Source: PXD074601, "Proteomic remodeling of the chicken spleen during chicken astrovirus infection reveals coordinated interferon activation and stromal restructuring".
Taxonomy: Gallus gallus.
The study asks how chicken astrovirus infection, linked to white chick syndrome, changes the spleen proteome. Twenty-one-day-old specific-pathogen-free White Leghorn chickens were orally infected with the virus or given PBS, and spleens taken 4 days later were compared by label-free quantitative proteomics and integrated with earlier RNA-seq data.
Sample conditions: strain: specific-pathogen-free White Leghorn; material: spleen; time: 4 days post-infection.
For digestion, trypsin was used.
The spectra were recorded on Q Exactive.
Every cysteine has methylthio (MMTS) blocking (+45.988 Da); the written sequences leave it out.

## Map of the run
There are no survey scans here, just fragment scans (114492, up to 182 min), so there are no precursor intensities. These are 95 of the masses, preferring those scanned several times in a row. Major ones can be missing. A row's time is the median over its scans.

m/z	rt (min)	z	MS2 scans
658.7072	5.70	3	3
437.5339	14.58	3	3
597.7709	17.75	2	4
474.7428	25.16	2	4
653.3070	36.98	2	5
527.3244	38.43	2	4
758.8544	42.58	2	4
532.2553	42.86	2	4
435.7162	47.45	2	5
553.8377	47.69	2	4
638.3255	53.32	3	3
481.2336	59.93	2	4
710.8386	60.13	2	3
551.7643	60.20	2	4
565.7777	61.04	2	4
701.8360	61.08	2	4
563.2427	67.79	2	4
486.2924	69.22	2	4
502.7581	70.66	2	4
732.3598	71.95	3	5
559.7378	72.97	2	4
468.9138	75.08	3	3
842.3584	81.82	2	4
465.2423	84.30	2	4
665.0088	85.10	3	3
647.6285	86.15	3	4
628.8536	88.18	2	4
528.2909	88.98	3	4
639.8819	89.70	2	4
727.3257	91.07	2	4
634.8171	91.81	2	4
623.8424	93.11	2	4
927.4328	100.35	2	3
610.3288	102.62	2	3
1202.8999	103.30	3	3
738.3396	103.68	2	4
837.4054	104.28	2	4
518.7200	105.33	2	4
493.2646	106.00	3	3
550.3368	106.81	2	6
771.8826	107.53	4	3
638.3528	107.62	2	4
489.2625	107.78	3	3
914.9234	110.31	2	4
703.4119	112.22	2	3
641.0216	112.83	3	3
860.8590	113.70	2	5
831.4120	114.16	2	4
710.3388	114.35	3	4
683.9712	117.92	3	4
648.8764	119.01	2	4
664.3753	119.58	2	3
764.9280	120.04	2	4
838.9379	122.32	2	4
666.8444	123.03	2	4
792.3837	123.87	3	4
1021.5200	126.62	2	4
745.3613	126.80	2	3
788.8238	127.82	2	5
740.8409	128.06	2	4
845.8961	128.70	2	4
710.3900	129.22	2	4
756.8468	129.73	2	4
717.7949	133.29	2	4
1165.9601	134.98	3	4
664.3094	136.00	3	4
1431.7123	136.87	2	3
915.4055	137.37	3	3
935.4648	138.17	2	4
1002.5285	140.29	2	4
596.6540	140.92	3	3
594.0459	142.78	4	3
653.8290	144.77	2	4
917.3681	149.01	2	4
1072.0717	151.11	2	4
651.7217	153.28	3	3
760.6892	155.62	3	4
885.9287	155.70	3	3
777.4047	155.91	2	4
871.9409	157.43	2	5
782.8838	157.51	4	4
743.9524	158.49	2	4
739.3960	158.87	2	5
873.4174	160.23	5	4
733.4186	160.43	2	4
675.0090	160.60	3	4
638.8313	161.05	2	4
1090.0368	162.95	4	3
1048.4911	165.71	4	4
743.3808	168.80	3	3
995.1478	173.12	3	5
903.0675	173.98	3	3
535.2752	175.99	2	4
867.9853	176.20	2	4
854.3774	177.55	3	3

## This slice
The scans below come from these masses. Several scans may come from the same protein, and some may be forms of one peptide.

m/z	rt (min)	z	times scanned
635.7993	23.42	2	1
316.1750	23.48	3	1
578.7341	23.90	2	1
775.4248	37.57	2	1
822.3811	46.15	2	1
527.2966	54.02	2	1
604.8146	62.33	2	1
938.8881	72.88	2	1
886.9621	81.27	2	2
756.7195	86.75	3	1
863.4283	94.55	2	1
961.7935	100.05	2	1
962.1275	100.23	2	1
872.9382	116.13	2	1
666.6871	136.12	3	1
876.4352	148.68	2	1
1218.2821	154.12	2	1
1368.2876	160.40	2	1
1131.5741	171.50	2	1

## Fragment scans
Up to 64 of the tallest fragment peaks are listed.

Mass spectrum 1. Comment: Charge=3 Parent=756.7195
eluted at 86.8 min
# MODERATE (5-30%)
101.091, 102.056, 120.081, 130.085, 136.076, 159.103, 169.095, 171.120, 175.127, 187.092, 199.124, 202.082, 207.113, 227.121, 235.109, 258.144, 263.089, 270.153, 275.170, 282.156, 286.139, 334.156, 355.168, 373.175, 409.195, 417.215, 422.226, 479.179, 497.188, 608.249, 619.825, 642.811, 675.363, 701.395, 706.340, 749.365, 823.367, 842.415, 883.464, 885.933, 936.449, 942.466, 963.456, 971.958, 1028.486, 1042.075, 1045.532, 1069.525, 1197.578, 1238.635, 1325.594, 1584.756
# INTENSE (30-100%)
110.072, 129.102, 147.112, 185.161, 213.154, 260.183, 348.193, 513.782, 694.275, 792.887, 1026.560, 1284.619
Assignment: IVLGDSVSNVSGAADHAGSVGDLK, 0.99
Source protein: Guided entry of tail-anchored proteins factor (CAMLG, Q90700)
Annotated peaks: {"imm H": 110.072, "y1-H2O": 129.102, "y1-NH3": 130.085, "y1": 147.112, "a2": 185.161, "int. LGD": 286.139, "y14++": 642.811, "y7": 675.363, "y16++": 749.365, "y17++": 792.887, "y18++": 842.415, "y9": 883.464, "y19++": 885.933, "y21++": 971.958, "y22++": 1028.486, "y11": 1069.525, "y13": 1197.578, "y14": 1284.619, "y17": 1584.756}

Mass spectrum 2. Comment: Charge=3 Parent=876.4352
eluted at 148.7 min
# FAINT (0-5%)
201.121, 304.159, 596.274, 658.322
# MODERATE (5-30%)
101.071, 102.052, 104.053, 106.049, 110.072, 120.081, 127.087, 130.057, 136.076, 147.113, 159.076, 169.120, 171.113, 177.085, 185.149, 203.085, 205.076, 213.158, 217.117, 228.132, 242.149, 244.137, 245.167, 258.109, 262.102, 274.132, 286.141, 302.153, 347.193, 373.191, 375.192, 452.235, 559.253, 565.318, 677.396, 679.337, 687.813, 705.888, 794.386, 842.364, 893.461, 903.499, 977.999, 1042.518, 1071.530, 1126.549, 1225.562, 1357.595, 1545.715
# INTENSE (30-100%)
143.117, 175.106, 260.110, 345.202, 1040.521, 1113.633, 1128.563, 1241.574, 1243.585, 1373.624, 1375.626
Assignment: GGLQEGEPMICHTLPLPEGFQVVK isolated at M+2, 0.85; none of these, 0.15
Source protein: Transcriptional repressor CTCF (CTCF, Q08705)
Annotated peaks: {"imm Q": 101.071, "imm M": 104.053, "imm H": 110.072, "imm F": 120.081, "y1": 147.113, "b3": 228.132, "y6": 677.396, "y8": 903.499, "y17++": 977.999, "y18++": 1042.518, "y10": 1113.633, "y20-H2O++": 1126.549}

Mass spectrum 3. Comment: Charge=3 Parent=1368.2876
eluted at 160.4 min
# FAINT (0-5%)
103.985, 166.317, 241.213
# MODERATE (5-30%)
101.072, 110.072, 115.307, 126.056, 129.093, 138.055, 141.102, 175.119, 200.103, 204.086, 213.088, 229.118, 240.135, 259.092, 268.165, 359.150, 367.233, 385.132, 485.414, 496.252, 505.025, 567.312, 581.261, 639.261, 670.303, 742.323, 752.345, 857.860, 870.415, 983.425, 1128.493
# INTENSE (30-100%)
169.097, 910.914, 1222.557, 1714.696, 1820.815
Assignment: KEPDAETVEEEEEAQPAVVEAPN(deam)GDLTPEMILSMMDR isolated at M+2, 0.90
Source protein: Transcriptional repressor CTCF (CTCF, Q08705)
Annotated peaks: {"imm Q": 101.072, "b3-H2O++": 169.097, "y1": 175.119, "int. AQ": 200.103, "int. PD": 213.088, "int. VE": 229.118, "b2-H2O": 240.135, "int. EE": 259.092, "int. PAV": 268.165, "int. PAVV": 367.233, "int. PN(deam)GD": 385.132, "int. PAVVEA": 567.312, "y5": 639.261, "b6": 670.303, "y6": 752.345, "b15++": 857.860, "b8": 870.415, "y16++": 910.914, "b10": 1128.493, "y10": 1222.557, "b15": 1714.696, "y16": 1820.815}

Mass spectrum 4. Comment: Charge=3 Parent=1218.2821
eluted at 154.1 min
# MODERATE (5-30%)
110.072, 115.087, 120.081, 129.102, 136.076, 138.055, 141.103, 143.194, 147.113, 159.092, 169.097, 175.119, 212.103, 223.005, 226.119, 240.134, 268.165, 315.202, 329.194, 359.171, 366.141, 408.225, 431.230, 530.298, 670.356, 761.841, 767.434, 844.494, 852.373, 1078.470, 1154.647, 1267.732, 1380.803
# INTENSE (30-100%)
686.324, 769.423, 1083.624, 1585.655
Assignment: CDSPATTLWAHNELPNFGGNVLLAPAAPAVYVPAK isolated at M+2, 0.55; none of these, 0.45
Source protein: Protein transport protein sec16 (SEC16A, A0A8V1A7G0), if the peptide is right
Annotated peaks: {"imm H": 110.072, "imm F": 120.081, "y1-H2O": 129.102, "imm Y": 136.076, "int. PA-CO": 141.103, "y1": 147.113, "imm W": 159.092, "int. PA": 169.097, "int. PN": 212.103, "int. APA": 240.134, "int. PAV": 268.165, "y3": 315.202, "int. PNF": 359.171, "int. PAAPA": 408.225, "int. PAVY": 431.230, "int. PAVYV": 530.298, "int. PATTLW": 670.356, "y8": 844.494, "y11": 1083.624, "y12": 1154.647, "y13": 1267.732, "y14": 1380.803, "b14": 1585.655}

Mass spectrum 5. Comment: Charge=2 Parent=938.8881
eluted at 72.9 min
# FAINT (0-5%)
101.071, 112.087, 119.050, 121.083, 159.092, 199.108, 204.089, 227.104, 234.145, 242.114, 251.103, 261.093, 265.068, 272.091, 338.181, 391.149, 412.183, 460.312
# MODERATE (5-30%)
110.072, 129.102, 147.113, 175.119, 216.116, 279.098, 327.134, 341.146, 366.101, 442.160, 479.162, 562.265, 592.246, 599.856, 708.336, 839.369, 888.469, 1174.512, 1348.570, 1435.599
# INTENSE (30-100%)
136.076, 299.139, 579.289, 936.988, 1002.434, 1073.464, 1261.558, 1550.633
Assignment: YYDSSSTAYMEPGSYR, 0.99
Source protein: Protein transport protein sec16 (SEC16A, A0A8V1A7G0)
Annotated peaks: {"imm R-NH3": 112.087, "imm Y": 136.076, "y1": 175.119, "int. EP-CO": 199.108, "int. EP": 227.104, "int. PGS": 242.114, "int. SY": 251.103, "int. YD": 279.098, "a2": 299.139, "b2": 327.134, "y2": 338.181, "b3": 442.160, "y5-NH3": 562.265, "y5": 579.289, "y6": 708.336, "y7": 839.369, "y8": 1002.434, "y9": 1073.464, "y10": 1174.512, "y11": 1261.558, "y12": 1348.570, "y13": 1435.599, "y14": 1550.633}

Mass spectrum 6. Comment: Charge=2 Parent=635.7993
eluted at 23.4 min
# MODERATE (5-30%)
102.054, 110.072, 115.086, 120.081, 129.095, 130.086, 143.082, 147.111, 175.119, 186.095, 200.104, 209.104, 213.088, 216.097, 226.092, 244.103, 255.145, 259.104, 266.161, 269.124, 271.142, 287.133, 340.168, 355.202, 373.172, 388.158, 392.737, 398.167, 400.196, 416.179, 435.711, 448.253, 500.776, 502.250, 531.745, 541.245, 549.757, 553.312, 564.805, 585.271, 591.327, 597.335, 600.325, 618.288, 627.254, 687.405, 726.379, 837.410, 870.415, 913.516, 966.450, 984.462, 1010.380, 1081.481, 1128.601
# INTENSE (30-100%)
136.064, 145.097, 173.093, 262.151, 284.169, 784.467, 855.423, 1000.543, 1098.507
Assignment: TANEEEEIAHK, 0.99
Source protein: Protein-lysine N-trimethyltransferase SMYD5 (SMYD5, Q5ZIZ2)
Annotated peaks: {"imm E": 102.054, "imm H": 110.072, "y1-NH3": 130.086, "a2": 145.097, "y1": 147.111, "b2": 173.093, "int. AH": 209.104, "y2-H2O": 266.161, "b3-H2O": 269.124, "y2": 284.169, "b3": 287.133, "y3": 355.202, "b4-H2O": 398.167, "b4": 416.179, "y9-NH3++": 541.245, "y9++": 549.757, "y10++": 585.271, "y5": 597.335, "y6": 726.379, "y7-H2O": 837.410, "y7": 855.423, "y8-H2O": 966.450, "y8": 984.462, "y9-NH3": 1081.481, "y9": 1098.507}

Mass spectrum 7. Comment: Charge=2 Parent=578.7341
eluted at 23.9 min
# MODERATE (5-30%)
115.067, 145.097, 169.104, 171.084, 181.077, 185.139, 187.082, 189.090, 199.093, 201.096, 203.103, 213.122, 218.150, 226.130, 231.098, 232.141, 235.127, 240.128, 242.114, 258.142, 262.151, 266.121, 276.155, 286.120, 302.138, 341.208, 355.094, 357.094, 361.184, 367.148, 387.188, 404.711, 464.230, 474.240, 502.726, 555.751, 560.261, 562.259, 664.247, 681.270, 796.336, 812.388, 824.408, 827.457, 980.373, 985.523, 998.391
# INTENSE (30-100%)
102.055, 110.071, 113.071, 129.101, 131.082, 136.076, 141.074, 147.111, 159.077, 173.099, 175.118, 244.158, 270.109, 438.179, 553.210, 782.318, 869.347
Assignment: GTESTQDACAK, 0.99
Source protein: Ankyrin repeat and sterile alpha motif domain containing 1B (ANKS1B, A0A8V0YVH8)
Annotated peaks: {"imm E": 102.055, "y1-H2O": 129.101, "a2": 131.082, "y1": 147.111, "b2": 159.077, "y2": 218.150, "b3-H2O": 270.109, "y3": 367.148, "y4": 438.179, "y5": 553.210, "y6-NH3": 664.247, "y6": 681.270, "y7": 782.318, "y8": 869.347, "y9-H2O": 980.373, "y9": 998.391}

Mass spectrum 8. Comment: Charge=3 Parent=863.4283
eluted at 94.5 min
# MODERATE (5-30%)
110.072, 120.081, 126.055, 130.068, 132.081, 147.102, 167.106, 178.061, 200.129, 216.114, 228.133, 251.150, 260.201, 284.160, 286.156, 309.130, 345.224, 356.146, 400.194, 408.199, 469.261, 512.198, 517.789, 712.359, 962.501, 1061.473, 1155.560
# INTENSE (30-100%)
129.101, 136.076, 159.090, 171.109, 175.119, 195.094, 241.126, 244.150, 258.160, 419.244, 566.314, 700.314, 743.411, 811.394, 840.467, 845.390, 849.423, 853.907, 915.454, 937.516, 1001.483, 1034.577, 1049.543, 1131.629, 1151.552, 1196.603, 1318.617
Assignment: WVNLDEPEEESKPPPPPPTGFPK isolated at M+1, 0.90
Source protein: Protein transport protein sec16 (SEC16A, A0A8V1A7G0)
Annotated peaks: {"imm F": 120.081, "y1-H2O": 129.101, "imm W": 159.090, "a2": 258.160, "b2": 286.156, "int. EPE": 356.146, "b3": 400.194, "y9++": 469.261, "y10++": 517.789, "y11++": 566.314, "int. PEEESK": 700.314, "y7": 743.411, "y8": 840.467, "y9": 937.516, "y10": 1034.577, "y11": 1131.629, "y21++": 1151.552}

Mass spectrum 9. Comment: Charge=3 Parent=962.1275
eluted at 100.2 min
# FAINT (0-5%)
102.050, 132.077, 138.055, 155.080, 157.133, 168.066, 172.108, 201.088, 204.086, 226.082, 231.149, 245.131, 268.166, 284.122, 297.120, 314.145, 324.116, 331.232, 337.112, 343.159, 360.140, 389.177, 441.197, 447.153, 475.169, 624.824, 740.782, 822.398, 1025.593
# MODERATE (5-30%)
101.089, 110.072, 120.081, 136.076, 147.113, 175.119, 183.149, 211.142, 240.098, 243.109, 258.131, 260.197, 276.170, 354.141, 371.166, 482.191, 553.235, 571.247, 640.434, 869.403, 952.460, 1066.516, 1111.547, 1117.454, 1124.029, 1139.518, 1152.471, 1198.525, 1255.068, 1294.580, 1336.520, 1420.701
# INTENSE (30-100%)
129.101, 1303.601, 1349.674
Assignment: KFPLCDGSHTQHNDETGDNVGPLIIK isolated at M+3, 0.90
Source protein: CDGSH iron-sulfur domain-containing protein 2 (CISD1, A0A8V0Y8V8)
Annotated peaks: {"imm H": 110.072, "imm F": 120.081, "y1-H2O": 129.101, "y1": 147.113, "y2": 260.197, "int. GPL": 268.166, "b2": 276.170, "int. PLC": 360.140, "int. PLCD": 475.169, "y6": 640.434, "y24+++": 869.403, "y10": 1025.593, "y20++": 1066.516, "y21++": 1124.029, "b22++": 1198.525, "b23++": 1255.068, "y24-H2O++": 1294.580, "y24++": 1303.601}

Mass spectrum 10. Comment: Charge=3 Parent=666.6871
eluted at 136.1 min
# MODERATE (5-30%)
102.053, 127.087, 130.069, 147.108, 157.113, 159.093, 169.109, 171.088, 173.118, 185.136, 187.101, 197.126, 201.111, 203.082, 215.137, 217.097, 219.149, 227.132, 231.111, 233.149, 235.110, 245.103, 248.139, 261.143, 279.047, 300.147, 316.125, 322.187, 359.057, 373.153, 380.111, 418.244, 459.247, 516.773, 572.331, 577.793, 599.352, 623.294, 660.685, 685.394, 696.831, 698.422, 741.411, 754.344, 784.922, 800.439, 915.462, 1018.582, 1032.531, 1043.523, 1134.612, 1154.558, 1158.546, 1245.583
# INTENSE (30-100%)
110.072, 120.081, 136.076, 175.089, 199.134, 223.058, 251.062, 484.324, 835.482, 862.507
Assignment: QFGPSFSLDAIHVDPVIR, 0.90
Source protein: NLR family member X1 (NLRX1, A0A8V0ZYD5)
Annotated peaks: {"imm H": 110.072, "imm F": 120.081, "a2": 248.139, "int. AIH": 322.187, "y7++": 418.244, "y4": 484.324, "y5": 599.352, "parent-H2O+++": 660.685, "y6": 698.422, "y13++": 741.411, "y14++": 784.922, "y7": 835.482}

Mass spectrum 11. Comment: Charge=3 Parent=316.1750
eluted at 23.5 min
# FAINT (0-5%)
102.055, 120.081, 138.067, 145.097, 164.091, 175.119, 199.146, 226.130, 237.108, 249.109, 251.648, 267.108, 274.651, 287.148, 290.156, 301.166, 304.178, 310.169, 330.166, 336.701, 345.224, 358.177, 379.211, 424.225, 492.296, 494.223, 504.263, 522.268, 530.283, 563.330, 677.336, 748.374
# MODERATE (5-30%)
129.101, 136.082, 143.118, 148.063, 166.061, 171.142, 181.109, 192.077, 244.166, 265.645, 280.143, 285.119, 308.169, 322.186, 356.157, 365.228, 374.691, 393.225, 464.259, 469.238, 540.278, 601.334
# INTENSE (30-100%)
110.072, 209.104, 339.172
Assignment: not identified

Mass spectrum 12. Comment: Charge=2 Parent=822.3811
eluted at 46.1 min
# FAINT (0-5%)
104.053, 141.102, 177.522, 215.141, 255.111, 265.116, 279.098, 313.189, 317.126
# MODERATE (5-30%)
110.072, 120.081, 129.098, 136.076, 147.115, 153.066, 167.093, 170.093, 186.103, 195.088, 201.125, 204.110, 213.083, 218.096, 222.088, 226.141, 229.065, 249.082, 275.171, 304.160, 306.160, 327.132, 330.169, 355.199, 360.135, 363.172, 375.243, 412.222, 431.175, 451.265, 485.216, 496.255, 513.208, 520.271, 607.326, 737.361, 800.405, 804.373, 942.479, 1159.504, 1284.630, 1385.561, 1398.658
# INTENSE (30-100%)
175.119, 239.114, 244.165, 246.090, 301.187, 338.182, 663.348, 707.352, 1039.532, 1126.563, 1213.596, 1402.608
Assignment: NMNASSPAAHPDLYR, 0.99
Source protein: Protein transport protein sec16 (SEC16A, A0A8V1A7G0)
Annotated peaks: {"imm M": 104.053, "imm H": 110.072, "imm Y": 136.076, "y1": 175.119, "a2": 218.096, "b2-NH3": 229.065, "b2": 246.090, "int. MNA": 317.126, "y2": 338.182, "b3": 360.135, "b4": 431.175, "y3": 451.265, "y9++": 520.271, "y5": 663.348, "y6": 800.405, "y8": 942.479, "y9": 1039.532, "y10": 1126.563, "y11": 1213.596, "y12": 1284.630, "y13": 1398.658}

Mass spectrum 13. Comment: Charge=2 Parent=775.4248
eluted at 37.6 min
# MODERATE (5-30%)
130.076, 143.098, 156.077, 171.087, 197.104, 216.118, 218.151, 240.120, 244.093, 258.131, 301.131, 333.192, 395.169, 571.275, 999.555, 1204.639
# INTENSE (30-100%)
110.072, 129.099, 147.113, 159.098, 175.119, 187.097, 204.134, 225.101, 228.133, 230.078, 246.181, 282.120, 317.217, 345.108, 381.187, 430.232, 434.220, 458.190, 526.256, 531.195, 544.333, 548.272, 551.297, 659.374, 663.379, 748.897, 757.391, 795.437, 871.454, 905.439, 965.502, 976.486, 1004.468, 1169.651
Assignment: SHGVGIKPAEIDQAK, 0.90
Source protein: Protein transport protein sec16 (SEC16A, A0A8V1A7G0)
Annotated peaks: {"imm H": 110.072, "y1": 147.113, "a2": 197.104, "y2": 218.151, "b2": 225.101, "b3": 282.120, "b4": 381.187, "int. PAEID": 526.256, "b6": 551.297, "y13++": 663.379, "y8": 871.454, "y9": 999.555, "y11": 1169.651, "b12": 1204.639}

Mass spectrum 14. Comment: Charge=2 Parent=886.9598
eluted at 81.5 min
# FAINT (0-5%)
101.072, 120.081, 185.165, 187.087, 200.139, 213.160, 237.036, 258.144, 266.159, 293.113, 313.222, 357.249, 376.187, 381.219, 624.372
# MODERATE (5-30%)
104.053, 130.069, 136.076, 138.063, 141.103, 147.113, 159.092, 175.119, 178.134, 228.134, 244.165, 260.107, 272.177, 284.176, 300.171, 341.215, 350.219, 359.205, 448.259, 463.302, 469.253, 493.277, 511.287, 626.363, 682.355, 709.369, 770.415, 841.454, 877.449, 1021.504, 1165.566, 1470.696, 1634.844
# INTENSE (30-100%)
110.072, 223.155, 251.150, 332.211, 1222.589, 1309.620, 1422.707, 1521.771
Assignment: not identified

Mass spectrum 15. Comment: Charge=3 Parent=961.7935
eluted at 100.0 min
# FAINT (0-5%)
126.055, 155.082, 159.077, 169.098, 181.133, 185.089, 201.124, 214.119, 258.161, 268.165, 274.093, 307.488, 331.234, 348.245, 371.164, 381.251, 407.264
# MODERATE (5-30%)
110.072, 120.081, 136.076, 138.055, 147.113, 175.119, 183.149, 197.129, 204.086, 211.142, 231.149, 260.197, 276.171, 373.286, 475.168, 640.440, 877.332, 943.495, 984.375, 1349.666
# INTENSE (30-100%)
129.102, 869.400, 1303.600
Assignment: KFPLCDGSHTQHNDETGDNVGPLIIK isolated at M+2, 0.60; none of these, 0.40
Source protein: CDGSH iron-sulfur domain-containing protein 2 (CISD1, A0A8V0Y8V8), if the peptide is right
Annotated peaks: {"imm H": 110.072, "imm F": 120.081, "y1-H2O": 129.102, "y1": 147.113, "b2-H2O": 258.161, "y2": 260.197, "int. GPL": 268.165, "b2": 276.171, "int. GPLI": 381.251, "int. PLCD": 475.168, "y6": 640.440, "y24+++": 869.400, "y24++": 1303.600}

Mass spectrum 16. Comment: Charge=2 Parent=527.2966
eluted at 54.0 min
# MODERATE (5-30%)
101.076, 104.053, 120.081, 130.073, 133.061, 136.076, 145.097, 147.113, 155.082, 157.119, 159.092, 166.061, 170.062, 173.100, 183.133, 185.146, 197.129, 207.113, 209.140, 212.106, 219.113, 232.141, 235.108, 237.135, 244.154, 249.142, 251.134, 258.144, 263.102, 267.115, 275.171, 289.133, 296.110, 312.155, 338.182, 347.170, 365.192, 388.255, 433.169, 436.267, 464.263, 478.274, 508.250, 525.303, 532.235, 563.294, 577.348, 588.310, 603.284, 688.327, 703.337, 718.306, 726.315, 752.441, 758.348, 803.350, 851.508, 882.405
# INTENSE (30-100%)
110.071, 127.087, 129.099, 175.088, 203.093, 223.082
Assignment: AMVNLHIQK, 0.98
Source protein: CDGSH iron-sulfur domain-containing protein 2 (CISD1, A0A8V0Y8V8)
Annotated peaks: {"imm M": 104.053, "imm H": 110.071, "y1": 147.113, "a2": 175.088, "y2-NH3": 258.144, "y2": 275.171, "int. NLH": 365.192, "y3": 388.255, "int. VNLH": 464.263, "int. NLHI": 478.274, "y6": 752.441, "y7": 851.508}

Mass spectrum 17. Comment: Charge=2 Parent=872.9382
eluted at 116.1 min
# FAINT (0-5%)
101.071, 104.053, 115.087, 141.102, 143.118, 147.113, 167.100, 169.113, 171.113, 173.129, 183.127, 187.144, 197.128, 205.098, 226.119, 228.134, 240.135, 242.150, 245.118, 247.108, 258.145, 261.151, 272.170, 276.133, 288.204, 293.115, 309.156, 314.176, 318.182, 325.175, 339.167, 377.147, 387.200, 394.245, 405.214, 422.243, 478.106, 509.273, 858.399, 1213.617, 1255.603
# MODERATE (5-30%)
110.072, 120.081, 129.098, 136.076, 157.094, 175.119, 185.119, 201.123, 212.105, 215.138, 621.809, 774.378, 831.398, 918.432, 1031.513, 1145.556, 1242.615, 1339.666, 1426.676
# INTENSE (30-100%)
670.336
Assignment: no reliable match

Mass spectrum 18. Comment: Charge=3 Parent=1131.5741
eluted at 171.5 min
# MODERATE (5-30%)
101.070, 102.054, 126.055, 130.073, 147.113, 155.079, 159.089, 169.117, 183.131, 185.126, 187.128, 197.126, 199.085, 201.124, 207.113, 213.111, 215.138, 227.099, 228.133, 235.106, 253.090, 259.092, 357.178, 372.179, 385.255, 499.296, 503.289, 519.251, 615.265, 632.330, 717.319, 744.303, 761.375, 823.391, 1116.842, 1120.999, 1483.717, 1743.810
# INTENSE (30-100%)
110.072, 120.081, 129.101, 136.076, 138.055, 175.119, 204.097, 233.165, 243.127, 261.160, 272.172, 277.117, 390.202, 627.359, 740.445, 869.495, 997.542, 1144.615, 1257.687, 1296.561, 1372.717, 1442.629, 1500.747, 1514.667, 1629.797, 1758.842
Assignment: unidentified

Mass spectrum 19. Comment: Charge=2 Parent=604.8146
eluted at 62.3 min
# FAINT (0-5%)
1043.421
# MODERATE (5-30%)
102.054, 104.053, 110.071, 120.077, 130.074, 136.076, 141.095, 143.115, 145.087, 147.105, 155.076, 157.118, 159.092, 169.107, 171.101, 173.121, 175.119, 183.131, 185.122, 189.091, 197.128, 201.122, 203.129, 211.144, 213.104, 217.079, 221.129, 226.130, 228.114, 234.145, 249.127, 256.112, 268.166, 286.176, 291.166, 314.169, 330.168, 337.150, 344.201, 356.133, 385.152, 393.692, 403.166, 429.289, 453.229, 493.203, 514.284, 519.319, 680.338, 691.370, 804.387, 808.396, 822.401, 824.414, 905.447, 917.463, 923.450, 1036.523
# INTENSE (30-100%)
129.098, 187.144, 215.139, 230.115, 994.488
Assignment: TIATMGDTLASK, 0.99
Source protein: Protein transport protein sec16 (SEC16A, A0A8V1A7G0)
Annotated peaks: {"imm M": 104.053, "a2": 187.144, "b2-H2O": 197.128, "b2": 215.139, "y2": 234.145, "b3-H2O": 268.166, "b3": 286.176, "int. DTL": 330.168, "y9-H2O++": 453.229, "y5": 519.319, "y8-H2O": 804.387, "y8": 822.401, "y9-H2O": 905.447, "y9": 923.450, "y10": 994.488}

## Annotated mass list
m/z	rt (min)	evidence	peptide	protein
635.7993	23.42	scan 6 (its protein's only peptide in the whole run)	TANEEEEIAHK	SMYD5 (rests on one peptide)
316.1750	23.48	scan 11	unknown	-
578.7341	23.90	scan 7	GTESTQDACAK	ANKS1B
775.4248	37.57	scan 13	SHGVGIKPAEIDQAK	SEC16A
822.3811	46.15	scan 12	NMNASSPAAHPDLYR	SEC16A
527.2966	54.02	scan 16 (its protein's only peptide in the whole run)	AMVNLHIQK	CISD1 (rests on one peptide)
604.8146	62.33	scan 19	TIATMGDTLASK	SEC16A
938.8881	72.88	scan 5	YYDSSSTAYMEPGSYR	SEC16A
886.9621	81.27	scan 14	unknown	-
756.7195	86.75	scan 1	IVLGDSVSNVSGAADHAGSVGDLK	CAMLG
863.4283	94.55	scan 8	WVNLDEPEEESKPPPPPPTGFPK isolated at M+1	SEC16A
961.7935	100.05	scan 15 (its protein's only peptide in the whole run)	KFPLCDGSHTQHNDETGDNVGPLIIK isolated at M+2 (uncertain)	CISD1, if the peptide is right (rests on one peptide)
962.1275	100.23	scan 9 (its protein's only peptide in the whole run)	KFPLCDGSHTQHNDETGDNVGPLIIK isolated at M+3	CISD1 (rests on one peptide)
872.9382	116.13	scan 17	unknown	-
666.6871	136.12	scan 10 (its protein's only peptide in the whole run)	QFGPSFSLDAIHVDPVIR	NLRX1 (rests on one peptide)
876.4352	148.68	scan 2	GGLQEGEPMICHTLPLPEGFQVVK isolated at M+2	CTCF
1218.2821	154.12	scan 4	CDSPATTLWAHNELPNFGGNVLLAPAAPAVYVPAK isolated at M+2 (uncertain)	SEC16A, if the peptide is right
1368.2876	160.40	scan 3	KEPDAETVEEEEEAQPAVVEAPN(deam)GDLTPEMILSMMDR isolated at M+2	CTCF
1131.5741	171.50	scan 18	unknown	-

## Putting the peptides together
- Scans 2 and 3: 2 peptides of Transcriptional repressor CTCF (CTCF, Q08705). These scans cover residues 145-168 and 692-728 of its 728 residues.
- Scans 5, 8, 12, 13 and 19: 5 peptides of Protein transport protein sec16 (SEC16A, A0A8V1A7G0). These scans cover residues 499-513, 647-661, 1265-1280, 1787-1798 and 2239-2261 of its 2456 residues. Scan 4 may belong here too.
- Scans 9 and 16: 2 peptides of CDGSH iron-sulfur domain-containing protein 2 (CISD1, A0A8V0Y8V8). These scans cover residues 98-106 and 134-159 of its 163 residues. Scan 15 may belong here too.